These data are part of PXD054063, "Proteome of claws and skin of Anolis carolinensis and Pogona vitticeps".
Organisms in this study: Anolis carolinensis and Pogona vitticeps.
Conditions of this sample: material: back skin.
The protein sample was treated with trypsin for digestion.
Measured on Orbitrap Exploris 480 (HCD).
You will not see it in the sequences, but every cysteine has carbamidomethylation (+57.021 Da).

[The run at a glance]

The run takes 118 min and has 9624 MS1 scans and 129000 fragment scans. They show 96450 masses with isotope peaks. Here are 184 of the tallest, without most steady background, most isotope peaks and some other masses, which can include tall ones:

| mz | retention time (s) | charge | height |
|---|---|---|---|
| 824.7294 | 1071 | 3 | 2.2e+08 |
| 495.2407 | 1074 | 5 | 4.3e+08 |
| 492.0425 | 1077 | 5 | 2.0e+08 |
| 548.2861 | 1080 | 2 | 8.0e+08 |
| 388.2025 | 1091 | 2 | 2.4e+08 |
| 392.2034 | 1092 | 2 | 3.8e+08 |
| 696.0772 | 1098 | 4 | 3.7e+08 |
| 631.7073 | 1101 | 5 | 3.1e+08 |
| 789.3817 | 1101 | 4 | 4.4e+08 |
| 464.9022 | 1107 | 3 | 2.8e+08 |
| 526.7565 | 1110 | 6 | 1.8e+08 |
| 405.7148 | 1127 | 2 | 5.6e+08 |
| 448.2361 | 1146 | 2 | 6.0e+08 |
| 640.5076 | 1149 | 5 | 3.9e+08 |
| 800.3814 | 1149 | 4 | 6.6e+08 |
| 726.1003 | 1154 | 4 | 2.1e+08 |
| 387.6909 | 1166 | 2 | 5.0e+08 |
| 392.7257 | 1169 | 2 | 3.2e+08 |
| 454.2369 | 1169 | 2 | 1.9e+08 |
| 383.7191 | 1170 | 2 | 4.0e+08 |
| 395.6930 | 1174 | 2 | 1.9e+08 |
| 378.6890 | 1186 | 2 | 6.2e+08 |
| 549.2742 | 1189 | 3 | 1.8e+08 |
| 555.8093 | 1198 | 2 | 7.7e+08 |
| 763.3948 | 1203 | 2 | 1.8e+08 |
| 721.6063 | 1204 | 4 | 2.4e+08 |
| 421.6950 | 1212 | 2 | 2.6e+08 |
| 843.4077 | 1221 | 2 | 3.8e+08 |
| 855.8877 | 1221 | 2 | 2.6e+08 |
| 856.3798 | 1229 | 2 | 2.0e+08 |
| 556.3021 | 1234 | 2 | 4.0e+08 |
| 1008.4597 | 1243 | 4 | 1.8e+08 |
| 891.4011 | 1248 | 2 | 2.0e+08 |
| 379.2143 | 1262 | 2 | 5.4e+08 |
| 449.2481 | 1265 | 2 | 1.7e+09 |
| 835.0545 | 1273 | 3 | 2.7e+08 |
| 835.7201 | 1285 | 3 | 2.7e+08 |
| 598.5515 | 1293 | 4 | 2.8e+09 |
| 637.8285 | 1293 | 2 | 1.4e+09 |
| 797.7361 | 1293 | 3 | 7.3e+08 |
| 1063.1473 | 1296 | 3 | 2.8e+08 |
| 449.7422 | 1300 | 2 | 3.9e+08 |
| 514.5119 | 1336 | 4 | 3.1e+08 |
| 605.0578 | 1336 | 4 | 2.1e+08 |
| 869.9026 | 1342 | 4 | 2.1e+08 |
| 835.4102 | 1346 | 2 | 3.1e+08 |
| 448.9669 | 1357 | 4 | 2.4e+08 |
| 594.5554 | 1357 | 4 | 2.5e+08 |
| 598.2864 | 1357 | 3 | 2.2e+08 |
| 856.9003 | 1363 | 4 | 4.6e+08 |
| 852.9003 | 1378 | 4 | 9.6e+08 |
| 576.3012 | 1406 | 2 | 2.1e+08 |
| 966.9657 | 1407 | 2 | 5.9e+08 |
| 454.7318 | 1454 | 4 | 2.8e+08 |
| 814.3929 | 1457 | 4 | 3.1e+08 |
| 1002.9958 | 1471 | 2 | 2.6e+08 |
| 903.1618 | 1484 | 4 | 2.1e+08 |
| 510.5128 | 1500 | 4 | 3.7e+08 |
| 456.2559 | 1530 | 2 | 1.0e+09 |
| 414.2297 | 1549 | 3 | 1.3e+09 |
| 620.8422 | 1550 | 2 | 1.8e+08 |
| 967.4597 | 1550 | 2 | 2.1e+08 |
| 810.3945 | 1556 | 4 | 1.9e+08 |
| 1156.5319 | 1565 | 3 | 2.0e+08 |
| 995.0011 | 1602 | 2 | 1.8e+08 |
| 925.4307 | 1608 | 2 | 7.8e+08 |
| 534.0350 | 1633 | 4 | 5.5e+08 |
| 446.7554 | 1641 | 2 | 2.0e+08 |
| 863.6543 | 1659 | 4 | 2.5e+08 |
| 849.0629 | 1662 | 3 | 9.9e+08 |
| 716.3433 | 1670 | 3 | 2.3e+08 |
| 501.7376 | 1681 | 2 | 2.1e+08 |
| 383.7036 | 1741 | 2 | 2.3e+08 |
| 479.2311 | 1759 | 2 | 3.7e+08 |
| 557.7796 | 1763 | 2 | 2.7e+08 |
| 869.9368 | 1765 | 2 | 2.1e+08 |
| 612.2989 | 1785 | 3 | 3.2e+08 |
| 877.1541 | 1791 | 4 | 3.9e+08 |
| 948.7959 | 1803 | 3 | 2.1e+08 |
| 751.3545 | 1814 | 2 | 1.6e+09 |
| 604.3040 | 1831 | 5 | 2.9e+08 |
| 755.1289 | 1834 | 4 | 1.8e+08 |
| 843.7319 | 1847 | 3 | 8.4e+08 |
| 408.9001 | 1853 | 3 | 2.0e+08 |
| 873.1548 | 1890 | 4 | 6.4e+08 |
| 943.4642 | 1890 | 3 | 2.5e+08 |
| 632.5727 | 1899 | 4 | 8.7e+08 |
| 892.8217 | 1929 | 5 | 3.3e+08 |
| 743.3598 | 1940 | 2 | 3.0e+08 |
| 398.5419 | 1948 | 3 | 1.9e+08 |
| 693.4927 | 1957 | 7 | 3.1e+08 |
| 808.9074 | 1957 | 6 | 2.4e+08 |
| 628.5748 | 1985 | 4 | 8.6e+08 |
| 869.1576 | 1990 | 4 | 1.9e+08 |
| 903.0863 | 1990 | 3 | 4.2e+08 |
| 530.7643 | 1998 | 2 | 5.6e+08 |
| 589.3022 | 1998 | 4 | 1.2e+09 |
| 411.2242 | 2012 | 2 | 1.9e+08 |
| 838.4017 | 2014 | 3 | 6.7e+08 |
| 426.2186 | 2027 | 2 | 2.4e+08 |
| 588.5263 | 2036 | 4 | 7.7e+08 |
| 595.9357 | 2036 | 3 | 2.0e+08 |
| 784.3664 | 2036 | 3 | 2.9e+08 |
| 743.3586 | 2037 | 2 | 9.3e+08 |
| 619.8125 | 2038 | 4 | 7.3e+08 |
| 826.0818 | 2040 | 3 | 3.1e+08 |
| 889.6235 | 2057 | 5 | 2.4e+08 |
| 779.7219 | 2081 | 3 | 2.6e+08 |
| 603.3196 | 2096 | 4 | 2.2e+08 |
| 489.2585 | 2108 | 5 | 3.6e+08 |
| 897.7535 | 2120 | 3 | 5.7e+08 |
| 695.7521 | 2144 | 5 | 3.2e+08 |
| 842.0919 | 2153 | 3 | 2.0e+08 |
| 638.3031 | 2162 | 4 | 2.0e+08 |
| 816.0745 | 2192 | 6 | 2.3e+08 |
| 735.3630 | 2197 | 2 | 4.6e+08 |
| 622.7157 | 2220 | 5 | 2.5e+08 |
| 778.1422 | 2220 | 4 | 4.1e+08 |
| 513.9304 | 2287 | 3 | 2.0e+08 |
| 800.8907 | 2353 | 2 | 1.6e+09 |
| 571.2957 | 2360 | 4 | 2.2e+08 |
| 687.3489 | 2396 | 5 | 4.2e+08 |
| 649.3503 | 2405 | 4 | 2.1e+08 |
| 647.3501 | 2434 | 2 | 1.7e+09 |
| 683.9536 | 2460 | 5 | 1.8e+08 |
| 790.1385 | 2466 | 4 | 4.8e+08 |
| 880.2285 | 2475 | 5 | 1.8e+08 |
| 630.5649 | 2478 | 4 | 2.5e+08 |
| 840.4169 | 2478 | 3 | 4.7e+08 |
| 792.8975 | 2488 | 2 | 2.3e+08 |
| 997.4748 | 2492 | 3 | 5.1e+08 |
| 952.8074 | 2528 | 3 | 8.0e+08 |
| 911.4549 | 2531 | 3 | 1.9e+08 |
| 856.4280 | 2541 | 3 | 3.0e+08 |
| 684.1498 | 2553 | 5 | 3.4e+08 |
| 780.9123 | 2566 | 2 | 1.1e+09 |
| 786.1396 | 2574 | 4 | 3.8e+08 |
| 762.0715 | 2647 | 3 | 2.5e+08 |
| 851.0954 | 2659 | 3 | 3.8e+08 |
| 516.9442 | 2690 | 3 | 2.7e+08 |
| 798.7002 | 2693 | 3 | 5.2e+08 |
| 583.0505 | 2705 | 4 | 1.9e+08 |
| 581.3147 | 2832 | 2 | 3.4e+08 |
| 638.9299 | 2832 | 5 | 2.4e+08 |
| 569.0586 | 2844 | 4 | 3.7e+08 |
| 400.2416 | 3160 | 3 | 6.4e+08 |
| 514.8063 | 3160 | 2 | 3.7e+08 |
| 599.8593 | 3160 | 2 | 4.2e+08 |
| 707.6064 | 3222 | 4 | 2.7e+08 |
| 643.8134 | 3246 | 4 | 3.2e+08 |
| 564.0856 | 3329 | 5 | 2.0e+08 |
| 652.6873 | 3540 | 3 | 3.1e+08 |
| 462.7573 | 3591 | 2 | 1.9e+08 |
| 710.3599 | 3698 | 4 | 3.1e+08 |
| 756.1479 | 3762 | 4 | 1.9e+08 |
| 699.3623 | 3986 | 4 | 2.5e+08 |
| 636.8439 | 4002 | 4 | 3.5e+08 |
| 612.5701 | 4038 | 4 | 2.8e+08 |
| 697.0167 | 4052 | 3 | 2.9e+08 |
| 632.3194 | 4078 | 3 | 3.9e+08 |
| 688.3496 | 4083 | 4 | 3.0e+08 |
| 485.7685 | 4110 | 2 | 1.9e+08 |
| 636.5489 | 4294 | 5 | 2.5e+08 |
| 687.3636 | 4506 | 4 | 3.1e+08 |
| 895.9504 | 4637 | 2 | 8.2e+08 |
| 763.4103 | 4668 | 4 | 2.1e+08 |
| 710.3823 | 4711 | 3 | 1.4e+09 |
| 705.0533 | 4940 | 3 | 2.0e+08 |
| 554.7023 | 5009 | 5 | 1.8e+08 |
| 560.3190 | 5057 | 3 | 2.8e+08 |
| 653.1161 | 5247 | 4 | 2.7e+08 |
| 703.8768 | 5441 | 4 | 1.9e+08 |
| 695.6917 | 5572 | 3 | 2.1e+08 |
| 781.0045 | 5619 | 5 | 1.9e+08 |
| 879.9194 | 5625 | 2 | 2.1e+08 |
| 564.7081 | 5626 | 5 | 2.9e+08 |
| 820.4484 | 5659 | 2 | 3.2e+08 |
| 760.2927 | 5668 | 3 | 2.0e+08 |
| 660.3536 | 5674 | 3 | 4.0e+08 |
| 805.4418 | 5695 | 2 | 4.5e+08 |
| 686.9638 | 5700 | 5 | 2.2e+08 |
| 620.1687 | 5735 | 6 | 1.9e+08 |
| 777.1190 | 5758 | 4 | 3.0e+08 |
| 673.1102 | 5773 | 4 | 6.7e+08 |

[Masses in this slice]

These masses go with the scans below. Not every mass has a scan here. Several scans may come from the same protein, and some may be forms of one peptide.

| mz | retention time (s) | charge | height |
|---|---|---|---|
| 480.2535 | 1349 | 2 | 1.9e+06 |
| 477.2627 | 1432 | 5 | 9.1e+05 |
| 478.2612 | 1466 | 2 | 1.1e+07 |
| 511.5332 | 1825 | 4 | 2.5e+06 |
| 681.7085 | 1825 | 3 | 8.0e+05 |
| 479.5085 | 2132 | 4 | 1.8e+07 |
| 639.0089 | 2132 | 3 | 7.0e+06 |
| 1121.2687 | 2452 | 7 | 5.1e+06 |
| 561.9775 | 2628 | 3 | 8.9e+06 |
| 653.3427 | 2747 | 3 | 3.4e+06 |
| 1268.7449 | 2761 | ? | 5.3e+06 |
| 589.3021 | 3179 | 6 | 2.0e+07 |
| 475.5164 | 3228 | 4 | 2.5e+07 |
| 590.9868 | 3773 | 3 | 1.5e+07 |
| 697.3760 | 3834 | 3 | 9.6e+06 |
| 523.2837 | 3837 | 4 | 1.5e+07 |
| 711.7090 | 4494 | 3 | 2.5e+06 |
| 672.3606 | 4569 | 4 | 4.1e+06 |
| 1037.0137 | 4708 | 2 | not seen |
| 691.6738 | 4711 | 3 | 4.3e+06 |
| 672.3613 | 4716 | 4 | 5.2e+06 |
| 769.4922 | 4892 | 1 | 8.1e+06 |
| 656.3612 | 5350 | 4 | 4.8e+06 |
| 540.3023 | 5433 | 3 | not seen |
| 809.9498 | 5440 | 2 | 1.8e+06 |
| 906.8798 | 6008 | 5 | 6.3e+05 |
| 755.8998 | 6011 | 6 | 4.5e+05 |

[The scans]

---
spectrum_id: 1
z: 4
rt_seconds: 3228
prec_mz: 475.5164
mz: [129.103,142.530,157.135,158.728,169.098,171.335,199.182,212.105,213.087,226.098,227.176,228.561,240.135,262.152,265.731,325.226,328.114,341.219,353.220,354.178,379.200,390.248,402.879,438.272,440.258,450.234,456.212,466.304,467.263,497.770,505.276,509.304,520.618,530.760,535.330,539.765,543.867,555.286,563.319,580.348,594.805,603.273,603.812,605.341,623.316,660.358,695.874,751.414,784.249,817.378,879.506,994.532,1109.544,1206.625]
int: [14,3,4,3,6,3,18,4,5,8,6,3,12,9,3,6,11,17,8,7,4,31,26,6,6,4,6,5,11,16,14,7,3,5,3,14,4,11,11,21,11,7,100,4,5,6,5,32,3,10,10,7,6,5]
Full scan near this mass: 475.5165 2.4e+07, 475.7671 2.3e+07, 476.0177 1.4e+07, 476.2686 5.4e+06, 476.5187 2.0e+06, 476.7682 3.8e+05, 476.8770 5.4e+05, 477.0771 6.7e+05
Matches:
  ILNPAAIPDDKFVDSRK (secure)
Protein: LOW QUALITY PROTEIN: myosin-7B (MYH7B, A0ABM5G4M9)
Fragment annotation:
mz,ion
390.248,y(3)
505.276,y(4)
169.098,y(4)^3
751.414,y(6)
879.506,y(7)
440.258,y(7)^2
994.532,y(8)
497.770,y(8)^2
555.286,y(9)^2
1206.625,y(10)
603.812,y(10)^2
402.879,y(10)^3
660.358,y(11)^2
695.874,y(12)^2
227.176,b(2)
341.219,b(3)
438.272,b(4)
509.304,b(5)
580.348,b(6)
129.103,y(1)-H2O
594.805,y(10)-H2O^2
563.319,b(6)-NH3
199.182,a(2)
212.105,internal NP
213.087,internal PD
240.135,internal PAA
328.114,internal PDD
353.220,internal PAAI
354.178,internal NPAA
456.212,internal PDDK

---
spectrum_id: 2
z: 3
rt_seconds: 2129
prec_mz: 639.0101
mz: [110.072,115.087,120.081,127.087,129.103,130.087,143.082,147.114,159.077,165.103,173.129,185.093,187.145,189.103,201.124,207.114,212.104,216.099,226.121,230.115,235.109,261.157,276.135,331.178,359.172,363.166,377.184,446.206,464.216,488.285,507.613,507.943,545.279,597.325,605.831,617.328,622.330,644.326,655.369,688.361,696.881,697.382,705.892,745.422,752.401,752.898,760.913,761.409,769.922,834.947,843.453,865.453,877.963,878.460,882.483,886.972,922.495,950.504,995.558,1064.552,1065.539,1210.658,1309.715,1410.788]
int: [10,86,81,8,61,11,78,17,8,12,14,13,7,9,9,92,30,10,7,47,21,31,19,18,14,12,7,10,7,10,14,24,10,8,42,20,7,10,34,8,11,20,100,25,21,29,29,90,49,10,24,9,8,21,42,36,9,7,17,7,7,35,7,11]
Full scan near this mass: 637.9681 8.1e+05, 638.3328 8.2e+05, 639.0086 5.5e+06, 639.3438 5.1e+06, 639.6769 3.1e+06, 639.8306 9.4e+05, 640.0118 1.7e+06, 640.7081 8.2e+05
Matches:
  AASFQTVSQLHKENLNK (secure)
Protein: LOW QUALITY PROTEIN: myosin-7B (MYH7B, A0ABM5G4M9)
Fragment annotation:
mz,ion
147.114,y(1)
261.157,y(2)
488.285,y(4)
617.328,y(5)
745.422,y(6)
882.483,y(7)
1210.658,y(10)
605.831,y(10)^2
655.369,y(11)^2
1410.788,y(12)
705.892,y(12)^2
769.922,y(13)^2
843.453,y(14)^2
886.972,y(15)^2
922.495,y(16)^2
143.082,b(2)
230.115,b(3)
377.184,b(4)
129.103,y(1)-H2O
130.087,y(1)-NH3
865.453,y(7)-NH3
597.325,y(10)-NH3^2
696.881,y(12)-H2O^2
697.382,y(12)-NH3^2
760.913,y(13)-H2O^2
761.409,y(13)-NH3^2
834.947,y(14)-NH3^2
877.963,y(15)-H2O^2
878.460,y(15)-NH3^2
212.104,b(3)-H2O
359.172,b(4)-H2O
115.087,a(2)
159.077,internal AS
173.129,internal TV-CO
201.124,internal TV
207.114,internal SF-CO
216.099,internal SQ
235.109,internal SF
276.135,internal FQ
363.166,internal SFQ
464.216,internal SFQT
110.072,imm. H
120.081,imm. F

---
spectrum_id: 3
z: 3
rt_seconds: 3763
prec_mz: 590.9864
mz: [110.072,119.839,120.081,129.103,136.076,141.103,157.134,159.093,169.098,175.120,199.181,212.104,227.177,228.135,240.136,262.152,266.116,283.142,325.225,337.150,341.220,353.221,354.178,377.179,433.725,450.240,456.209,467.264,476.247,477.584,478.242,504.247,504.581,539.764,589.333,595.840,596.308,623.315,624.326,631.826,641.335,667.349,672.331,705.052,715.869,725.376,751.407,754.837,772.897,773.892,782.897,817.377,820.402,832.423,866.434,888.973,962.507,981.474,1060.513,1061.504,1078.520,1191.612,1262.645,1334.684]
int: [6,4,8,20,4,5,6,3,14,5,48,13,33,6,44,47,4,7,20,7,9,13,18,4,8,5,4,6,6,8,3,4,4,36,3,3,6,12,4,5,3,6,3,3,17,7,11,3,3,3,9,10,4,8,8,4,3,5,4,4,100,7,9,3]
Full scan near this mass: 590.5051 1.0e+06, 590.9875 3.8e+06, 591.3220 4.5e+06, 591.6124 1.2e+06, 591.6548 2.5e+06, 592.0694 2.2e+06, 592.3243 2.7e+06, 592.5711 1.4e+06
Relative to scan 1, this peptide measures about 128.10 Da lighter. Recurring here: scan 1's b(2) and b(3). Shifted by that mass: that scan's y(3) to 262.152 (y(2) here), y(4) to 377.179 (y(3) here), y(6) to 623.315 (y(5) here), y(7) to 751.407 (y(6) here), y(8) to 866.434 (y(7) here).
Matches:
  ILNPAAIPDDKFVDSR (secure)
Protein: LOW QUALITY PROTEIN: myosin-7B (MYH7B, A0ABM5G4M9)
Fragment annotation:
mz,ion
175.120,y(1)
262.152,y(2)
377.179,y(3)
476.247,y(4)
623.315,y(5)
751.407,y(6)
866.434,y(7)
433.725,y(7)^2
981.474,y(8)
1078.520,y(9)
539.764,y(9)^2
1191.612,y(10)
596.308,y(10)^2
1262.645,y(11)
631.826,y(11)^2
667.349,y(12)^2
715.869,y(13)^2
477.584,y(13)^3
772.897,y(14)^2
227.177,b(2)
341.220,b(3)
1060.513,y(9)-H2O
1061.504,y(9)-NH3
199.181,a(2)
141.103,internal PA-CO
169.098,internal PA
212.104,internal NP
228.135,internal LN
240.136,internal PAA
283.142,internal NPA
353.221,internal PAAI
354.178,internal NPAA
456.209,internal PDDK
120.081,imm. F

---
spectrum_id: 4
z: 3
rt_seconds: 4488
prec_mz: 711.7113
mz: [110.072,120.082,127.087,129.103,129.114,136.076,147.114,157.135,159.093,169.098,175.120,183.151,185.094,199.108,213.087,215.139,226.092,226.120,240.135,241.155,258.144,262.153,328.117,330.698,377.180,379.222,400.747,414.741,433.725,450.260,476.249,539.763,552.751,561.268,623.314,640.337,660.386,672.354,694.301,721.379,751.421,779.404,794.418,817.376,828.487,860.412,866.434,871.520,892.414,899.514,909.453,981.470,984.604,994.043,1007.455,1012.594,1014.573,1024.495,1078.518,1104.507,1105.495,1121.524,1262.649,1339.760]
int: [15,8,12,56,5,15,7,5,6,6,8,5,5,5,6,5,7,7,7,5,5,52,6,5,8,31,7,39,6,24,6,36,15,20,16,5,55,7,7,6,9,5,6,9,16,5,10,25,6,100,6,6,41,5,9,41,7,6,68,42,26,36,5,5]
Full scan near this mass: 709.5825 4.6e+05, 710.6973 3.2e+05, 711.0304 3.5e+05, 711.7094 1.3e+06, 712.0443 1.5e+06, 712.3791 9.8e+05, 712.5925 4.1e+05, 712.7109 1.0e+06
Matches: not identified

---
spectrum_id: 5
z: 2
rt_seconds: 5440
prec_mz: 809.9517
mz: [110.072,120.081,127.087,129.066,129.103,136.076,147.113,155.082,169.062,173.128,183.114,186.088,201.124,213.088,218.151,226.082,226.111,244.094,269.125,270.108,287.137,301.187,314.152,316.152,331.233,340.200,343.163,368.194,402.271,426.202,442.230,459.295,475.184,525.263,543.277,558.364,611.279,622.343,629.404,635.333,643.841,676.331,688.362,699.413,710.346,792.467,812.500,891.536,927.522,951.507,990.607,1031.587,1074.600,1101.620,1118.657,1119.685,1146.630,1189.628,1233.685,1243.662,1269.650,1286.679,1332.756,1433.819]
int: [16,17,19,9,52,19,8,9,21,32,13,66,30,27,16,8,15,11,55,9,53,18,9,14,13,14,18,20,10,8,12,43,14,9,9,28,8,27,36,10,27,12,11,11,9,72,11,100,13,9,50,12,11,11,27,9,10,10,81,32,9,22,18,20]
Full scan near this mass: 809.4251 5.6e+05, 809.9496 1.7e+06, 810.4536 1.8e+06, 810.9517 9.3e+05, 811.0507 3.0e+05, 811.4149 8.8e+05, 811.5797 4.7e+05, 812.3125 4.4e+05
Matches:
  GQTVDQVVYAVGALAK (secure)
Protein: LOW QUALITY PROTEIN: myosin-7B (MYH7B, A0ABM5G4M9)
Fragment annotation:
mz,ion
147.113,y(1)
218.151,y(2)
331.233,y(3)
402.271,y(4)
459.295,y(5)
558.364,y(6)
629.404,y(7)
792.467,y(8)
891.536,y(9)
990.607,y(10)
1118.657,y(11)
1233.685,y(12)
1332.756,y(13)
1433.819,y(14)
186.088,b(2)
287.137,b(3)
129.103,y(1)-H2O
201.124,y(2)-NH3
1101.620,y(11)-NH3
169.062,b(2)-NH3
269.125,b(3)-H2O
270.108,b(3)-NH3
368.194,b(4)-H2O
611.279,b(6)-H2O
710.346,b(7)-H2O
129.066,internal GA
244.094,internal DQ
316.152,internal TVD
343.163,internal VDQ
442.230,internal VDQV
136.076,imm. Y

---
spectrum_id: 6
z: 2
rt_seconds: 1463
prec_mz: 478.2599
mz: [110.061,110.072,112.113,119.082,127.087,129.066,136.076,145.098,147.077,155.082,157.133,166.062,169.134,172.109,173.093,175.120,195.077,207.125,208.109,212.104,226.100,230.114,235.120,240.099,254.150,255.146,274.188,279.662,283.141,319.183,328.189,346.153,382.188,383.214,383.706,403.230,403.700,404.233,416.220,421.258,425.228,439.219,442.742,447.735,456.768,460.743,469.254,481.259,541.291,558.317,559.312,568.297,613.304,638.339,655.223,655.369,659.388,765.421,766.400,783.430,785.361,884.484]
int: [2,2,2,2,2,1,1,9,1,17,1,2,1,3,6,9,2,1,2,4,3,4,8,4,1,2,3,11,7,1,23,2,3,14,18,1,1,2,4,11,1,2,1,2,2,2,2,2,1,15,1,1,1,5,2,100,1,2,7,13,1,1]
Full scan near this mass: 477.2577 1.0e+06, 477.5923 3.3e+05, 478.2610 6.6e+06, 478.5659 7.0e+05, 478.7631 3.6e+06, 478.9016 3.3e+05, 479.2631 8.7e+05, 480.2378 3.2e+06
Matches:
  ATQPHFVR (secure)
Protein: LOW QUALITY PROTEIN: myosin-7B (MYH7B, A0ABM5G4M9)
Fragment annotation:
mz,ion
175.120,y(1)
274.188,y(2)
421.258,y(3)
558.317,y(4)
279.662,y(4)^2
655.369,y(5)
328.189,y(5)^2
783.430,y(6)
884.484,y(7)
442.742,y(7)^2
173.093,b(2)
404.233,y(3)-NH3
541.291,y(4)-NH3
638.339,y(5)-NH3
766.400,y(6)-NH3
383.706,y(6)-NH3^2
155.082,b(2)-H2O
283.141,b(3)-H2O
145.098,a(2)
469.254,precursor-H2O^2
207.125,internal PH-CO
212.104,internal TQ-H2O
230.114,internal TQ
235.120,internal PH
382.188,internal PHF
481.259,internal PHFV
110.072,imm. H

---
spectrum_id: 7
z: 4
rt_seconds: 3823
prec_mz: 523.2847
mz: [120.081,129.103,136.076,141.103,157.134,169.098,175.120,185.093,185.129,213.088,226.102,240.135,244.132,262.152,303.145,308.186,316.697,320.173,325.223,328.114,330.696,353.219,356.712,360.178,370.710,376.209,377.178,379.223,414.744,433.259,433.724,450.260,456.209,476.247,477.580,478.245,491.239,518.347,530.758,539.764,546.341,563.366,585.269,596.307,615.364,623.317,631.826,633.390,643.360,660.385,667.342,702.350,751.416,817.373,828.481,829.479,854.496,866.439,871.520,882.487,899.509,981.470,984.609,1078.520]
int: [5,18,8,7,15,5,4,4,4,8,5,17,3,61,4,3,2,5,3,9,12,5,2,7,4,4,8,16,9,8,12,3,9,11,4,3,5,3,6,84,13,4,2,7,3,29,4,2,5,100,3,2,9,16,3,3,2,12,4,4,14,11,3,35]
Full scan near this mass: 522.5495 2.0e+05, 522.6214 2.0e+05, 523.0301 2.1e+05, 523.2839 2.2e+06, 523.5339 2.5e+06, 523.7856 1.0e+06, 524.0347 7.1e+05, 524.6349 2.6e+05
Against scan 3, the neutral mass is about 319.17 Da heavier. Recurring here: scan 3's y(7)^2, y(8), y(9), y(9)^2, y(10)^2, y(11)^2, y(12)^2 and y(13)^3. Moved by the same mass: scan 3's b(2) to 546.341 (b(4) here), b(3) to 660.385 (b(5) here).
Matches:
  YRILNPAAIPDDKFVDSR (secure)
Protein: LOW QUALITY PROTEIN: myosin-7B (MYH7B, A0ABM5G4M9)
Fragment annotation:
mz,ion
175.120,y(1)
262.152,y(2)
377.178,y(3)
476.247,y(4)
623.317,y(5)
751.416,y(6)
376.209,y(6)^2
866.439,y(7)
433.724,y(7)^2
981.470,y(8)
491.239,y(8)^2
1078.520,y(9)
539.764,y(9)^2
360.178,y(9)^3
596.307,y(10)^2
631.826,y(11)^2
667.342,y(12)^2
477.580,y(13)^3
320.173,b(2)
433.259,b(3)
546.341,b(4)
660.385,b(5)
330.696,b(5)^2
379.223,b(6)^2
828.481,b(7)
414.744,b(7)^2
899.509,b(8)
450.260,b(8)^2
530.758,y(9)-H2O^2
303.145,b(2)-NH3
643.360,b(5)-NH3
370.710,b(6)-NH3^2
882.487,b(8)-NH3
518.347,a(4)
871.520,a(8)
141.103,internal PA-CO
157.134,internal AI-CO
169.098,internal PA
185.093,internal PD-CO
185.129,internal AI
213.088,internal PD
240.135,internal PAA
244.132,internal DK
328.114,internal PDD
353.219,internal PAAI
456.209,internal PDDK
702.350,internal PDDKFV
120.081,imm. F
136.076,imm. Y
829.479,b(7)+i

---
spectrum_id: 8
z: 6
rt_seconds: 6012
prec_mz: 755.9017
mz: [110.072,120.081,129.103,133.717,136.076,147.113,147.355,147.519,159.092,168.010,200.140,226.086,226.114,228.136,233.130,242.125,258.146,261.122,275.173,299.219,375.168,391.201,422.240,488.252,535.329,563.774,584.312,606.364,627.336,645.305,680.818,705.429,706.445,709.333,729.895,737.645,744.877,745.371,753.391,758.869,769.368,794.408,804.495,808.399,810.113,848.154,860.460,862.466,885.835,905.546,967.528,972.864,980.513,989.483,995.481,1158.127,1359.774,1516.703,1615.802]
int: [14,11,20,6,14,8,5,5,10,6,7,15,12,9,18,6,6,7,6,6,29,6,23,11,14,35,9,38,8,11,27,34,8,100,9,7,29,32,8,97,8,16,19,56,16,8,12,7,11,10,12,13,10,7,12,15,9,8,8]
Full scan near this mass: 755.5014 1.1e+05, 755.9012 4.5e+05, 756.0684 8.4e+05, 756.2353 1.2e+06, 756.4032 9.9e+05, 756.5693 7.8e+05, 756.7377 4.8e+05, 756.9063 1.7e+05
Matches:
  YEAHFELVHYAGVVPYNIIGWLDKNKDPLNETVVAIFQK (secure)
Protein: LOW QUALITY PROTEIN: myosin-7B (MYH7B, A0ABM5G4M9)
Fragment annotation:
mz,ion
147.113,y(1)
275.173,y(2)
422.240,y(3)
535.329,y(4)
606.364,y(5)
705.429,y(6)
804.495,y(7)
905.546,y(8)
1158.127,y(20)^2
810.113,y(21)^3
885.835,y(23)^3
989.483,b(8)
563.774,b(9)^2
645.305,b(10)^2
680.818,b(11)^2
709.333,b(12)^2
1516.703,b(13)
758.869,b(13)^2
1615.802,b(14)
808.399,b(14)^2
995.481,b(17)^2
129.103,y(1)-H2O
258.146,y(2)-NH3
200.140,internal NI-CO
228.136,internal NI
233.130,internal PY-CO
261.122,internal PY
375.168,internal PYN
391.201,internal YNI
488.252,internal PYNI
110.072,imm. H
120.081,imm. F
136.076,imm. Y
159.092,imm. W

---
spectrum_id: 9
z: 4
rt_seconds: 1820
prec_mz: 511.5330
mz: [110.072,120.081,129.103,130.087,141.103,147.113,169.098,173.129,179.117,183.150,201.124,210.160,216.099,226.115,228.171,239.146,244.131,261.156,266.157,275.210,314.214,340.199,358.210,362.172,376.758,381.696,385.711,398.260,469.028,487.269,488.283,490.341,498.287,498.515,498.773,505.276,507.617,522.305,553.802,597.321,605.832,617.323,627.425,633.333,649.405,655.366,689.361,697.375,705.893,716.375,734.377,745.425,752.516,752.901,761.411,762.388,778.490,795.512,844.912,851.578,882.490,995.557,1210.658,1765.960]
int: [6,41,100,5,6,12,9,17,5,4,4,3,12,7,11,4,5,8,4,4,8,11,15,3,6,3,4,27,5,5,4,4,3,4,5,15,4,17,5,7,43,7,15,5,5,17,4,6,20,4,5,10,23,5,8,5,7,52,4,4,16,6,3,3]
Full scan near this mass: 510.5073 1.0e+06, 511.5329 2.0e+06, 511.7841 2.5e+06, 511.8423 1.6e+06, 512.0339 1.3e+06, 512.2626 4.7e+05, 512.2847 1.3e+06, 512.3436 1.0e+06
Compared with scan 2, this peptide measures about 128.09 Da heavier. Recurring here: that scan's y(4), y(5), y(6), y(7), y(10), y(10)^2, y(11)^2 and y(12)^2. Shifted by that mass: scan 2's b(3) to 358.210 (b(4) here), b(4) to 505.276 (b(5) here).
Matches:
  KAASFQTVSQLHKENLNK (secure)
Protein: LOW QUALITY PROTEIN: myosin-7B (MYH7B, A0ABM5G4M9)
Fragment annotation:
mz,ion
147.113,y(1)
261.156,y(2)
488.283,y(4)
617.323,y(5)
745.425,y(6)
882.490,y(7)
995.557,y(8)
498.287,y(8)^2
1210.658,y(10)
605.832,y(10)^2
655.366,y(11)^2
705.893,y(12)^2
358.210,b(4)
505.276,b(5)
633.333,b(6)
734.377,b(7)
129.103,y(1)-H2O
130.087,y(1)-NH3
244.131,y(2)-NH3
553.802,y(9)-NH3^2
597.321,y(10)-NH3^2
697.375,y(12)-NH3^2
761.411,y(13)-NH3^2
340.199,b(4)-H2O
487.269,b(5)-H2O
716.375,b(7)-H2O
173.129,internal TV-CO
201.124,internal TV
216.099,internal SQ
110.072,imm. H
120.081,imm. F

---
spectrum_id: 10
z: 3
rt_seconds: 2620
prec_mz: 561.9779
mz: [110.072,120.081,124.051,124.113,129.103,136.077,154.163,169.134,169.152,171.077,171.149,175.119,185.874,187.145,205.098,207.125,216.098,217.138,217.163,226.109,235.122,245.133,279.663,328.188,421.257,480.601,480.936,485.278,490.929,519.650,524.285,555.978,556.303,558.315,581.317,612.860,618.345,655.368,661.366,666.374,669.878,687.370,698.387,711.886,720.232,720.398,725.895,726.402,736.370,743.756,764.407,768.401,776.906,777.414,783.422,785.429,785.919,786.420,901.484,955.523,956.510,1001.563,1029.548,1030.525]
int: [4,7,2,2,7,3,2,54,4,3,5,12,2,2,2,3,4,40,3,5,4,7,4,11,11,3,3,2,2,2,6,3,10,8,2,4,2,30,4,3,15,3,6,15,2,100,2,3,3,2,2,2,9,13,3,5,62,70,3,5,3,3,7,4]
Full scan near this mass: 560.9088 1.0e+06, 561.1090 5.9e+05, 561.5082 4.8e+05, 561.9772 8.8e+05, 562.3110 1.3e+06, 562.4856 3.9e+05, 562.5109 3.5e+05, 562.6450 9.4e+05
Relative to scan 6, the neutral mass is about 728.41 Da heavier. The peaks in common include that scan's y(1), y(3), y(4), y(4)^2, y(5), y(5)^2 and y(6). Moved by the same mass: that scan's b(2) to 901.484 (b(8) here).
Matches:
  LMTNLRATQPHFVR (secure)
Protein: LOW QUALITY PROTEIN: myosin-7B (MYH7B, A0ABM5G4M9)
Fragment annotation:
mz,ion
175.119,y(1)
421.257,y(3)
558.315,y(4)
279.663,y(4)^2
655.368,y(5)
328.188,y(5)^2
783.422,y(6)
955.523,y(8)
556.303,y(9)^2
612.860,y(10)^2
669.878,y(11)^2
720.398,y(12)^2
480.601,y(12)^3
785.919,y(13)^2
524.285,y(13)^3
245.133,b(2)
901.484,b(8)
1029.548,b(9)
661.366,y(11)-NH3^2
711.886,y(12)-NH3^2
776.906,y(13)-H2O^2
777.414,y(13)-NH3^2
217.138,a(2)
1001.563,a(9)
555.978,precursor-H2O^3
216.098,internal TN
110.072,imm. H
120.081,imm. F
480.936,y(12)^3+i
786.420,y(13)^2+i

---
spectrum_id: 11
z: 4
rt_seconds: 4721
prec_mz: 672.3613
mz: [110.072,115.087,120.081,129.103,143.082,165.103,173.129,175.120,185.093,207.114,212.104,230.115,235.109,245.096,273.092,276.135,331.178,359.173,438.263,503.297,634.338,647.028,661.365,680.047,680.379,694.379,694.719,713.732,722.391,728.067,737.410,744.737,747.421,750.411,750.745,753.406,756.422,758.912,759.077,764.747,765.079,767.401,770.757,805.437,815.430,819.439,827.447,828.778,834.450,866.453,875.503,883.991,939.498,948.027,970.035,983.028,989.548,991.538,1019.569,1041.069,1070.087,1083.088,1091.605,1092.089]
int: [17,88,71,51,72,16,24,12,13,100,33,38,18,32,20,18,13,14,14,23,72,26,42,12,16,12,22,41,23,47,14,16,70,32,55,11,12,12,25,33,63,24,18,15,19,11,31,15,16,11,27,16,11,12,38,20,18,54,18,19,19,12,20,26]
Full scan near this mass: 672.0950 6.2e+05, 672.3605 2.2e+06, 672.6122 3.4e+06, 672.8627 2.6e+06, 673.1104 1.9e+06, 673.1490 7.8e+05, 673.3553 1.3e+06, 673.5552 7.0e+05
Against scan 2, this peptide measures about 771.41 Da heavier. Shared peaks include scan 2's b(2) and b(3). Moved by the same mass, divided by the ion's charge: that scan's y(10)^2 to 991.538 (y(16)^2 here), y(11)^2 to 1041.069 (y(17)^2 here), y(12)^2 to 1091.605 (y(18)^2 here).
Matches:
  AASFQTVSQLHK[Carbamyl]ENLNKLMTNLR (favoured)
Protein: LOW QUALITY PROTEIN: myosin-7B (MYH7B, A0ABM5G4M9), if the peptide is right
Fragment annotation:
mz,ion
175.120,y(1)
503.297,y(4)
634.338,y(5)
747.421,y(6)
875.503,y(7)
438.263,y(7)^2
989.548,y(8)
758.912,y(12)^2
827.447,y(13)^2
883.991,y(14)^2
948.027,y(15)^2
991.538,y(16)^2
661.365,y(16)^3
1041.069,y(17)^2
694.379,y(17)^3
1091.605,y(18)^2
728.067,y(18)^3
770.757,y(19)^3
143.082,b(2)
230.115,b(3)
750.411,y(12)-NH3^2
939.498,y(15)-NH3^2
983.028,y(16)-NH3^2
1083.088,y(18)-NH3^2
212.104,b(3)-H2O
359.173,b(4)-H2O
115.087,a(2)
207.114,internal SF-CO
235.109,internal SF
276.135,internal FQ
110.072,imm. H
120.081,imm. F
694.719,y(17)^3+i

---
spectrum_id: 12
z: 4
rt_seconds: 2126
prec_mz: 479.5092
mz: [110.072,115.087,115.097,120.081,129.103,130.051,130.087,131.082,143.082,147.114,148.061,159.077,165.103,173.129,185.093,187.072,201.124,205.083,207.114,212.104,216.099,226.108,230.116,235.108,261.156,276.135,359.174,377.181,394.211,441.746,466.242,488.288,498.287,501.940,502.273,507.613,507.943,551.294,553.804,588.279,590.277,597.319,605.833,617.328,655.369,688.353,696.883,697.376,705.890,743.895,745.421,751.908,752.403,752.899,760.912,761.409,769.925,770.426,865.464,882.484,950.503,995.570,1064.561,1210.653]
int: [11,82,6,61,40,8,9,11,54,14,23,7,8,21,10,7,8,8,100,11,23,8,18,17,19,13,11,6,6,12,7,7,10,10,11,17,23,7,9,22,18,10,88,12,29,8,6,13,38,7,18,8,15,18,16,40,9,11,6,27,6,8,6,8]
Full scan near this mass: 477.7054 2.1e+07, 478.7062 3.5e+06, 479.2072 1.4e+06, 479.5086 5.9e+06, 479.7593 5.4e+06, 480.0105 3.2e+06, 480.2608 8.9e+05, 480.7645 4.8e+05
The same neutral mass as scan 2, in a different charge state and at about the same time. The peaks in common include that scan's y(5), y(6), y(7), y(10), y(10)^2, y(11)^2, y(12)^2 and y(13)^2.
Matches:
  AASFQTVSQLHKENLNK (secure)
Protein: LOW QUALITY PROTEIN: myosin-7B (MYH7B, A0ABM5G4M9)
Fragment annotation:
mz,ion
147.114,y(1)
261.156,y(2)
131.082,y(2)^2
488.288,y(4)
617.328,y(5)
745.421,y(6)
882.484,y(7)
441.746,y(7)^2
995.570,y(8)
498.287,y(8)^2
1210.653,y(10)
605.833,y(10)^2
655.369,y(11)^2
705.890,y(12)^2
769.925,y(13)^2
143.082,b(2)
230.116,b(3)
377.181,b(4)
129.103,y(1)-H2O
130.087,y(1)-NH3
865.464,y(7)-NH3
553.804,y(9)-NH3^2
597.319,y(10)-NH3^2
696.883,y(12)-H2O^2
697.376,y(12)-NH3^2
760.912,y(13)-H2O^2
761.409,y(13)-NH3^2
212.104,b(3)-H2O
359.174,b(4)-H2O
588.279,b(6)-H2O
115.087,a(2)
159.077,internal AS
173.129,internal TV-CO
201.124,internal TV
207.114,internal SF-CO
216.099,internal SQ
235.108,internal SF
276.135,internal FQ
466.242,internal SQLH
110.072,imm. H
120.081,imm. F
770.426,y(13)^2+i

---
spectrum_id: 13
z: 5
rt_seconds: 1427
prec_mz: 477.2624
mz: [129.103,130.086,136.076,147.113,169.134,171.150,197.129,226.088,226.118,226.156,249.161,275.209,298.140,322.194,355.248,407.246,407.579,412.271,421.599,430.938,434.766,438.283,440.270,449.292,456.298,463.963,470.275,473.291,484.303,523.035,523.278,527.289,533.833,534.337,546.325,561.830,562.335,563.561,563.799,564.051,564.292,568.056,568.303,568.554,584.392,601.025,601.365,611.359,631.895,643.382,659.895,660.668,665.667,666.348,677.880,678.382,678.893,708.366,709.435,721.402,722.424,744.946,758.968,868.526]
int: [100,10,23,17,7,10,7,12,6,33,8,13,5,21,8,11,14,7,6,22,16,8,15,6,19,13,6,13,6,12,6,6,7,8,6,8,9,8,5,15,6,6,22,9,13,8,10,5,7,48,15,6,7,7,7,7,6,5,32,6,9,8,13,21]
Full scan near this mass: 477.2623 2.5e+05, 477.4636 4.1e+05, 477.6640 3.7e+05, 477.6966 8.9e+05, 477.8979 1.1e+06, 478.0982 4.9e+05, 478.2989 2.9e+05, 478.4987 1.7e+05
Matches:
  LYDNHIGKSPNFQKPRPDKK (favoured)
Protein: LOW QUALITY PROTEIN: myosin-7B (MYH7B, A0ABM5G4M9), if the peptide is right
Fragment annotation:
mz,ion
147.113,y(1)
275.209,y(2)
643.382,y(5)
322.194,y(5)^2
868.526,y(7)
434.766,y(7)^2
677.880,y(11)^2
721.402,y(12)^2
129.103,y(1)-H2O
130.086,y(1)-NH3
722.424,y(6)-H2O
249.161,a(2)
136.076,imm. Y
678.382,y(11)^2+i

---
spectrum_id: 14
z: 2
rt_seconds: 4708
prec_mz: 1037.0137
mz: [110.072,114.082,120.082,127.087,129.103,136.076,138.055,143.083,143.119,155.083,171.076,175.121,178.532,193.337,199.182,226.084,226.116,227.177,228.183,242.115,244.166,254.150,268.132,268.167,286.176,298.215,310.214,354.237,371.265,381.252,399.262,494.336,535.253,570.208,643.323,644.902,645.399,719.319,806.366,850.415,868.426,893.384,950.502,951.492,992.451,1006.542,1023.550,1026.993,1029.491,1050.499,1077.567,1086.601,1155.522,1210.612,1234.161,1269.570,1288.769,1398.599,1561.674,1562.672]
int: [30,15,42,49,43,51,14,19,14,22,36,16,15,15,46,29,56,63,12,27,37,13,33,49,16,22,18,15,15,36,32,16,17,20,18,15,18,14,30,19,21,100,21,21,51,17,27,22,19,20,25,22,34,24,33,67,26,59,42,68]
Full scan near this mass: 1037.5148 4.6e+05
Matches:
  LLATLYENYVSSSSDDAPK (secure)
Protein: LOW QUALITY PROTEIN: myosin-7B (MYH7B, A0ABM5G4M9)
Fragment annotation:
mz,ion
244.166,y(2)
719.319,y(7)
806.366,y(8)
893.384,y(9)
992.451,y(10)
1155.522,y(11)
1269.570,y(12)
1398.599,y(13)
1561.674,y(14)
227.177,b(2)
298.215,b(3)
399.262,b(4)
129.103,y(1)-H2O
381.252,b(4)-H2O
494.336,b(5)-H2O
199.182,a(2)
371.265,a(4)
268.167,internal LAT-H2O
286.176,internal LAT
136.076,imm. Y
1562.672,y(14)+i

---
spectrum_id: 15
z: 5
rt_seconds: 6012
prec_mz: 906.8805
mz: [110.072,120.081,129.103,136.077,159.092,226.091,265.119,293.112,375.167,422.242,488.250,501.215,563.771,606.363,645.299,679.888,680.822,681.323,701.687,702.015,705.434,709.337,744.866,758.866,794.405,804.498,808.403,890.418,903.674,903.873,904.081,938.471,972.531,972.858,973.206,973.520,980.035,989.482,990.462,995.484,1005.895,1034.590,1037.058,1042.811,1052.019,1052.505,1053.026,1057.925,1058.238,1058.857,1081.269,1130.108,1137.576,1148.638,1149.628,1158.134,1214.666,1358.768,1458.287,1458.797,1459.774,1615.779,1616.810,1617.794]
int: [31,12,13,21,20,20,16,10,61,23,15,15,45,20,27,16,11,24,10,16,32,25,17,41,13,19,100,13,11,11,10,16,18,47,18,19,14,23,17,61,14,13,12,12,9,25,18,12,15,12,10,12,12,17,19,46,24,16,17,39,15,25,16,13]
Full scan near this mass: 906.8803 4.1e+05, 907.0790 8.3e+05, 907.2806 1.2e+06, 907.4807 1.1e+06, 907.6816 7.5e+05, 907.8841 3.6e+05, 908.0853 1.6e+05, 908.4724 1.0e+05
The same neutral mass as scan 8, in a different charge state and at about the same time. The peaks in common include that scan's b(14), b(14)^2, b(17)^2, y(3), y(5), y(6), y(7) and y(20)^2.
Matches:
  YEAHFELVHYAGVVPYNIIGWLDKNKDPLNETVVAIFQK (secure)
Protein: LOW QUALITY PROTEIN: myosin-7B (MYH7B, A0ABM5G4M9)
Fragment annotation:
mz,ion
422.242,y(3)
606.363,y(5)
705.434,y(6)
804.498,y(7)
1034.590,y(9)
1148.638,y(10)
1358.768,y(12)
679.888,y(12)^2
980.035,y(17)^2
1158.134,y(20)^2
1214.666,y(21)^2
1458.287,y(25)^2
972.531,y(25)^3
1081.269,y(29)^3
293.112,b(2)
501.215,b(4)
890.418,b(7)
989.482,b(8)
563.771,b(9)^2
645.299,b(10)^2
680.822,b(11)^2
709.337,b(12)^2
758.866,b(13)^2
1615.779,b(14)
808.403,b(14)^2
938.471,b(16)^2
995.484,b(17)^2
1052.019,b(18)^2
701.687,b(18)^3
129.103,y(1)-H2O
1149.628,y(20)-NH3^2
265.119,a(2)
375.167,internal PYN
488.250,internal PYNI
110.072,imm. H
120.081,imm. F
136.077,imm. Y
159.092,imm. W
702.015,b(18)^3+i
972.858,y(25)^3+i
1458.797,y(25)^2+i

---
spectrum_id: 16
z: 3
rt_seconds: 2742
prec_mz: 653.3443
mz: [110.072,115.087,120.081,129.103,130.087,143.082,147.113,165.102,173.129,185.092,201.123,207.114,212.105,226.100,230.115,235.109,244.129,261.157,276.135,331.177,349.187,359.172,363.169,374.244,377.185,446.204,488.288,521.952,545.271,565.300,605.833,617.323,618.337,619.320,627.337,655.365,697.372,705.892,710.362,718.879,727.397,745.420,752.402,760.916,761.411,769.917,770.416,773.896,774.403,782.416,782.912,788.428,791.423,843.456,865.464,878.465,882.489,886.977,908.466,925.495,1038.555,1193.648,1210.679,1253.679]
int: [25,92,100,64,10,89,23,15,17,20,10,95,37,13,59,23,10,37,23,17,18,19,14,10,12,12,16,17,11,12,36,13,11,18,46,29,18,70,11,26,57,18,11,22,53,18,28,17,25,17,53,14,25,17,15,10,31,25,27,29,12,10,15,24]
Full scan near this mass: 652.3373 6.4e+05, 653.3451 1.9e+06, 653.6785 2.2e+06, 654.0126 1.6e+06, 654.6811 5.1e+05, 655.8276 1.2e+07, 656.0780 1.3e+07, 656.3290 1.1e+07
Compared with scan 2, the neutral mass is about 43.00 Da heavier. Shared peaks include scan 2's b(2), b(3), b(4), y(1), y(2), y(4) and y(5). Moved by the same mass, divided by the ion's charge: that scan's y(6) to 788.428, y(7) to 925.495, y(10) to 1253.679, y(10)^2 to 627.337, y(12)^2 to 727.397.
Matches:
  AASFQTVSQLHK[Carbamyl]ENLNK (favoured)
Protein: LOW QUALITY PROTEIN: myosin-7B (MYH7B, A0ABM5G4M9), if the peptide is right
Fragment annotation:
mz,ion
147.113,y(1)
261.157,y(2)
374.244,y(3)
488.288,y(4)
617.323,y(5)
788.428,y(6)
925.495,y(7)
1038.555,y(8)
1253.679,y(10)
627.337,y(10)^2
727.397,y(12)^2
791.423,y(13)^2
908.466,y(15)^2
143.082,b(2)
230.115,b(3)
377.185,b(4)
129.103,y(1)-H2O
130.087,y(1)-NH3
244.129,y(2)-NH3
770.416,y(6)-H2O
618.337,y(10)-H2O^2
718.879,y(12)-NH3^2
782.416,y(13)-H2O^2
782.912,y(13)-NH3^2
212.105,b(3)-H2O
359.172,b(4)-H2O
115.087,a(2)
349.187,a(4)
173.129,internal TV-CO
201.123,internal TV
207.114,internal SF-CO
235.109,internal SF
276.135,internal FQ
363.169,internal SFQ
110.072,imm. H
120.081,imm. F

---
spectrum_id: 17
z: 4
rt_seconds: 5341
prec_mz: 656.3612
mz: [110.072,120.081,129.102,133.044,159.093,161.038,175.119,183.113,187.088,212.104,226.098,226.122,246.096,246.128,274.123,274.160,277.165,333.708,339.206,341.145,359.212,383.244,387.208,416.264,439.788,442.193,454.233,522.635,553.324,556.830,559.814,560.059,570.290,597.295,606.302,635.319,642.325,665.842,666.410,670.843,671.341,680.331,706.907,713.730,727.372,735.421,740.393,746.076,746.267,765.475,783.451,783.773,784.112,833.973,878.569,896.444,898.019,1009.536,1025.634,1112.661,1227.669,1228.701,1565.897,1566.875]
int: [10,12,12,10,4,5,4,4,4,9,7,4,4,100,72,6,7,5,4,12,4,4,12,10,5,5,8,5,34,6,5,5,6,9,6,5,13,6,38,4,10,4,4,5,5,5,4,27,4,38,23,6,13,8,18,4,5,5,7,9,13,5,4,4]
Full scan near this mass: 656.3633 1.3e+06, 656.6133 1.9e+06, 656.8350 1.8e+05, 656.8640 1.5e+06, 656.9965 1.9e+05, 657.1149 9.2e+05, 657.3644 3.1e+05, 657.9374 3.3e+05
Matches:
  CIIPNETKTPGAIDSFLVLHQLR (secure)
Protein: LOW QUALITY PROTEIN: myosin-7B (MYH7B, A0ABM5G4M9)
Fragment annotation:
mz,ion
175.119,y(1)
416.264,y(3)
553.324,y(4)
277.165,y(4)^2
666.410,y(5)
333.708,y(5)^2
765.475,y(6)
383.244,y(6)^2
878.569,y(7)
439.788,y(7)^2
1025.634,y(8)
1112.661,y(9)
556.830,y(9)^2
1227.669,y(10)
1565.897,y(14)
783.451,y(14)^2
522.635,y(14)^3
833.973,y(15)^2
898.019,y(16)^2
713.730,y(19)^3
746.076,y(20)^3
559.814,y(20)^4
783.773,y(21)^3
274.123,b(2)
387.208,b(3)
606.302,b(11)^2
597.295,b(11)-H2O^2
133.044,a(1)
246.128,a(2)
359.212,a(3)
212.104,internal PN
226.122,internal PGA
339.206,internal PGAI
341.145,internal PNE
442.193,internal PNET
454.233,internal IPNE
570.290,internal PNETK
671.341,internal PNETKT
110.072,imm. H
120.081,imm. F
784.112,y(21)^3+i

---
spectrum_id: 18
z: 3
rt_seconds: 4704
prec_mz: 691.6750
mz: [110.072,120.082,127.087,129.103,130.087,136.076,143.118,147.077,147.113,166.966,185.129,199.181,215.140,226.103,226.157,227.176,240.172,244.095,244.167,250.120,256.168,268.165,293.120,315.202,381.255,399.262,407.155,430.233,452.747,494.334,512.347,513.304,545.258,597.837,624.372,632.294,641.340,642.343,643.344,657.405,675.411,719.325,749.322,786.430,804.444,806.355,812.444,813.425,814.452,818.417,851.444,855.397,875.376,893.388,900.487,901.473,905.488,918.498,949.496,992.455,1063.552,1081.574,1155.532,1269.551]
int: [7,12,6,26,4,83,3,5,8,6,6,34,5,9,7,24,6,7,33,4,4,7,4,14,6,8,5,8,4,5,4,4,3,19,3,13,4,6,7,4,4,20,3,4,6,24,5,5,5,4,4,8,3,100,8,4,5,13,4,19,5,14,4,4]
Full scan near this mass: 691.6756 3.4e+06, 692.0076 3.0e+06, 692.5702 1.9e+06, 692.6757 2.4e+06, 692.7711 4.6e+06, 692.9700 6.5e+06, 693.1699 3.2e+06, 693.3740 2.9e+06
The same neutral mass as scan 14, in a different charge state and at about the same time. Recurring here: scan 14's b(2), b(4), y(2), y(7), y(8), y(9), y(10) and y(11).
Matches:
  LLATLYENYVSSSSDDAPK (secure)
Protein: LOW QUALITY PROTEIN: myosin-7B (MYH7B, A0ABM5G4M9)
Fragment annotation:
mz,ion
147.113,y(1)
244.167,y(2)
315.202,y(3)
430.233,y(4)
545.258,y(5)
632.294,y(6)
719.325,y(7)
806.355,y(8)
893.388,y(9)
992.455,y(10)
1155.532,y(11)
227.176,b(2)
399.262,b(4)
512.347,b(5)
675.411,b(6)
918.498,b(8)
129.103,y(1)-H2O
130.087,y(1)-NH3
226.157,y(2)-H2O
875.376,y(9)-H2O
381.255,b(4)-H2O
494.334,b(5)-H2O
657.405,b(6)-H2O
900.487,b(8)-H2O
901.473,b(8)-NH3
1063.552,b(9)-H2O
199.181,a(2)
185.129,internal LA
215.140,internal TL
244.095,internal EN
407.155,internal YEN
136.076,imm. Y

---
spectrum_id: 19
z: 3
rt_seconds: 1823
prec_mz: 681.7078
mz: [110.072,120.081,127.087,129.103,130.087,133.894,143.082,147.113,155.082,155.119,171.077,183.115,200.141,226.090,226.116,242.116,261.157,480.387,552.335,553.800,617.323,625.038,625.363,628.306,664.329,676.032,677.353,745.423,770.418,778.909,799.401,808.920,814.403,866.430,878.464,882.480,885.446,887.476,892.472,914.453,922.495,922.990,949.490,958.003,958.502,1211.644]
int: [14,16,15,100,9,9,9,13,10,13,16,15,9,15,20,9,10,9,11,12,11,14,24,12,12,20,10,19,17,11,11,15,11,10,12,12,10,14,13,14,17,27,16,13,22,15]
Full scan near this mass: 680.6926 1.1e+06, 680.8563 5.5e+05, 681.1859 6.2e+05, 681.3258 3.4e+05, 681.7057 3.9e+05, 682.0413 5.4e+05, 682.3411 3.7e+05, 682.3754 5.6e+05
The same neutral mass as scan 9, in a different charge state and at about the same time. Recurring here: that scan's y(1), y(2), y(5), y(6) and y(7).
Matches:
  KAASFQTVSQLHKENLNK (probable)
Protein: LOW QUALITY PROTEIN: myosin-7B (MYH7B, A0ABM5G4M9)
Fragment annotation:
mz,ion
147.113,y(1)
261.157,y(2)
617.323,y(5)
745.423,y(6)
882.480,y(7)
922.495,y(16)^2
958.003,y(17)^2
200.141,b(2)
129.103,y(1)-H2O
130.087,y(1)-NH3
553.800,y(9)-NH3^2
878.464,y(15)-NH3^2
949.490,y(17)-NH3^2
183.115,b(2)-NH3
127.087,b(3)-H2O^2
676.032,precursor-NH3^3
110.072,imm. H
120.081,imm. F
922.990,y(16)^2+i
958.502,y(17)^2+i

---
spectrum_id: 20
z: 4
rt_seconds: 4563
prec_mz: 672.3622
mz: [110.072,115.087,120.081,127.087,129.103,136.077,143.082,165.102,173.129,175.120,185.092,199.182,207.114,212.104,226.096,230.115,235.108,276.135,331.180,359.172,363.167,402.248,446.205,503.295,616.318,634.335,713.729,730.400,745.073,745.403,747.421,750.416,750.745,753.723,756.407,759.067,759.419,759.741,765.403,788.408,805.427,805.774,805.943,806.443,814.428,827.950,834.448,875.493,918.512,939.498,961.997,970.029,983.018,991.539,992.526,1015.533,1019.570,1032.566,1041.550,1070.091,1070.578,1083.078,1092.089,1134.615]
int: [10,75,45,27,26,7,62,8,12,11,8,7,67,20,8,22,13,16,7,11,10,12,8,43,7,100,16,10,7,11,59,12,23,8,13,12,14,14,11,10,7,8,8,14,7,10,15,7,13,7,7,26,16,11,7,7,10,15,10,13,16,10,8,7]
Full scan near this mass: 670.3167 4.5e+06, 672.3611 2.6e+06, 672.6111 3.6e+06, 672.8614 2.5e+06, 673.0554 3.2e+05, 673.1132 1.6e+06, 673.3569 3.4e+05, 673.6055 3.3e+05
Matches: no peptide assigned

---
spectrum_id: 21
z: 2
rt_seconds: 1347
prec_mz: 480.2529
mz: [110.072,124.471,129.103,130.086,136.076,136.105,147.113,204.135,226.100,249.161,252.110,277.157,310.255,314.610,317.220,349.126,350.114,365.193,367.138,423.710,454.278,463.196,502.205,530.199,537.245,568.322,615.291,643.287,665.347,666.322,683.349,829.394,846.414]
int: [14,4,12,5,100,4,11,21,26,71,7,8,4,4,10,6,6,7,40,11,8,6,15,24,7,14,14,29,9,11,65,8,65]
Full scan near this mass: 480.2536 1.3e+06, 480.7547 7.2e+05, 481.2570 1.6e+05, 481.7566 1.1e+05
Matches:
  LYDNHIGK (uncertain)
  LYDNHLGK (uncertain)
I/L variants: identical fragment masses.
Protein: LOW QUALITY PROTEIN: myosin-7B (MYH7B, A0ABM5G4M9)
Fragment annotation for the leading candidate:
mz,ion
147.113,y(1)
204.135,y(2)
317.220,y(3)
454.278,y(4)
568.322,y(5)
683.349,y(6)
846.414,y(7)
423.710,y(7)^2
277.157,b(2)
643.287,b(5)
129.103,y(1)-H2O
130.086,y(1)-NH3
666.322,y(6)-NH3
829.394,y(7)-NH3
249.161,a(2)
615.291,a(5)
252.110,internal NH
365.193,internal NHI
367.138,internal DNH
530.199,internal YDNH
110.072,imm. H
136.076,imm. Y

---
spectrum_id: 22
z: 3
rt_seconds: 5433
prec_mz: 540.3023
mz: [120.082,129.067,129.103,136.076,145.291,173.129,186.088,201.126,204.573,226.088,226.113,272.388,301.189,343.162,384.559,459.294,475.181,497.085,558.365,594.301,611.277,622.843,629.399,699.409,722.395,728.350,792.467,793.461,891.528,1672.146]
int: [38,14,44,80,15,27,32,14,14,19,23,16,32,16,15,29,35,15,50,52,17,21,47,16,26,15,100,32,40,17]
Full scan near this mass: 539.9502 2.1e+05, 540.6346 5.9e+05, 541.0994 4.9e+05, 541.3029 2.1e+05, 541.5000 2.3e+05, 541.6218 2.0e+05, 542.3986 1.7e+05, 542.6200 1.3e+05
The same neutral mass as scan 5, at another charge and at about the same time. Shared peaks include scan 5's b(2), y(5), y(6), y(7), y(8) and y(9).
Matches:
  GQTVDQVVYAVGALAK (probable)
Protein: LOW QUALITY PROTEIN: myosin-7B (MYH7B, A0ABM5G4M9)
Fragment annotation:
mz,ion
459.294,y(5)
558.365,y(6)
629.399,y(7)
792.467,y(8)
891.528,y(9)
186.088,b(2)
728.350,b(7)
129.103,y(1)-H2O
201.126,y(2)-NH3
611.277,b(6)-H2O
129.067,internal GA
343.162,internal VDQ
136.076,imm. Y

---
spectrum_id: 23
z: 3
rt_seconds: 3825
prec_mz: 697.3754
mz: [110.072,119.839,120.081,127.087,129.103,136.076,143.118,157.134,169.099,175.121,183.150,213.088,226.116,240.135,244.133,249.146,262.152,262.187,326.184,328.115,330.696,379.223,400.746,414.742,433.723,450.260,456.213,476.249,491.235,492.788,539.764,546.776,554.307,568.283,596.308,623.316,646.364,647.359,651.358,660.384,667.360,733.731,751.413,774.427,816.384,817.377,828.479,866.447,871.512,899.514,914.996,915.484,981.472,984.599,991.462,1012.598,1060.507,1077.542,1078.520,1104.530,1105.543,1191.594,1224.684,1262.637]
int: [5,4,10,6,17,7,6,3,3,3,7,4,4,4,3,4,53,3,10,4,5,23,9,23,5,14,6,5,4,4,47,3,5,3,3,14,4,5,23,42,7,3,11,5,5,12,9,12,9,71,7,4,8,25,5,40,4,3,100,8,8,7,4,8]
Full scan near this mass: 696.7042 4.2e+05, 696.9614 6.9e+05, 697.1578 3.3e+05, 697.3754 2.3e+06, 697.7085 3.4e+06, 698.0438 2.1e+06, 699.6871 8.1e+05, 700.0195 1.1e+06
The same neutral mass as scan 7, at another charge and at about the same time. Shared peaks include scan 7's y(6), y(7), y(7)^2, y(8), y(8)^2, y(9), y(9)^2 and y(10)^2.
Matches:
  YRILNPAAIPDDKFVDSR (secure)
Protein: LOW QUALITY PROTEIN: myosin-7B (MYH7B, A0ABM5G4M9)
Fragment annotation:
mz,ion
175.121,y(1)
262.152,y(2)
476.249,y(4)
623.316,y(5)
751.413,y(6)
866.447,y(7)
433.723,y(7)^2
981.472,y(8)
491.235,y(8)^2
1078.520,y(9)
539.764,y(9)^2
1191.594,y(10)
596.308,y(10)^2
1262.637,y(11)
660.384,b(5)
330.696,b(5)^2
379.223,b(6)^2
828.479,b(7)
414.742,b(7)^2
899.514,b(8)
450.260,b(8)^2
1012.598,b(9)
1224.684,b(11)
914.996,b(16)^2
1060.507,y(9)-H2O
984.599,a(9)
169.099,internal PA
213.088,internal PD
240.135,internal PAA
328.115,internal PDD
456.213,internal PDDK
120.081,imm. F
136.076,imm. Y

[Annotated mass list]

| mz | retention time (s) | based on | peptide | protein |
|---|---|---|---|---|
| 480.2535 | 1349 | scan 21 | LYDNHIGK (I or L uncertain) | MYH7B |
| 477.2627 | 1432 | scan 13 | LYDNHIGKSPNFQKPRPDKK (uncertain) | MYH7B, if the peptide is right |
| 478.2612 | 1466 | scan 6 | ATQPHFVR | MYH7B |
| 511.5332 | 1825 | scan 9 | KAASFQTVSQLHKENLNK | MYH7B |
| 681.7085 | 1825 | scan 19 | KAASFQTVSQLHKENLNK | MYH7B |
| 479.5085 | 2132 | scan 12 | AASFQTVSQLHKENLNK | MYH7B |
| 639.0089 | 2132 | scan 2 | AASFQTVSQLHKENLNK | MYH7B |
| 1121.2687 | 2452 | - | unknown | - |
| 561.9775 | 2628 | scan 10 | LMTNLRATQPHFVR | MYH7B |
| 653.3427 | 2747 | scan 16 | AASFQTVSQLHK[Carbamyl]ENLNK (uncertain) | MYH7B, if the peptide is right |
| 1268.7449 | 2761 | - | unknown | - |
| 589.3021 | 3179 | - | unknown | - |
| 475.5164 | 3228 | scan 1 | ILNPAAIPDDKFVDSRK | MYH7B |
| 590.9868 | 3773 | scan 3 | ILNPAAIPDDKFVDSR | MYH7B |
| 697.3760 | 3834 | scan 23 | YRILNPAAIPDDKFVDSR | MYH7B |
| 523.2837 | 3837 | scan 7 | YRILNPAAIPDDKFVDSR | MYH7B |
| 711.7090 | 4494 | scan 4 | unknown | - |
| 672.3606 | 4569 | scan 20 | unknown | - |
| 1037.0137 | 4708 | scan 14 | LLATLYENYVSSSSDDAPK | MYH7B |
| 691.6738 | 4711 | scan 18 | LLATLYENYVSSSSDDAPK | MYH7B |
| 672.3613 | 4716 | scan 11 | AASFQTVSQLHK[Carbamyl]ENLNKLMTNLR (uncertain) | MYH7B, if the peptide is right |
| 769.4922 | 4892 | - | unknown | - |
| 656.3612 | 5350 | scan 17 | CIIPNETKTPGAIDSFLVLHQLR | MYH7B |
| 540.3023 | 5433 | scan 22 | GQTVDQVVYAVGALAK | MYH7B |
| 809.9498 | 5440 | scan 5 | GQTVDQVVYAVGALAK | MYH7B |
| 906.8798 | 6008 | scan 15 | YEAHFELVHYAGVVPYNIIGWLDKNKDPLNETVVAIFQK | MYH7B |
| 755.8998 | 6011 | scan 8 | YEAHFELVHYAGVVPYNIIGWLDKNKDPLNETVVAIFQK | MYH7B |

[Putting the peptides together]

- Scans 1, 2, 3, 5, 6, 7, 8, 9, 10, 12, 14, 15, 17, 18, 19, 21, 22 and 23: 12 peptides of LOW QUALITY PROTEIN: myosin-7B (MYH7B, A0ABM5G4M9). These scans cover residues 475-490, 613-620, 635-673, 678-696, 704-758 and 786-804 of its 1947 residues. Scans 11, 13 and 16 may belong here too.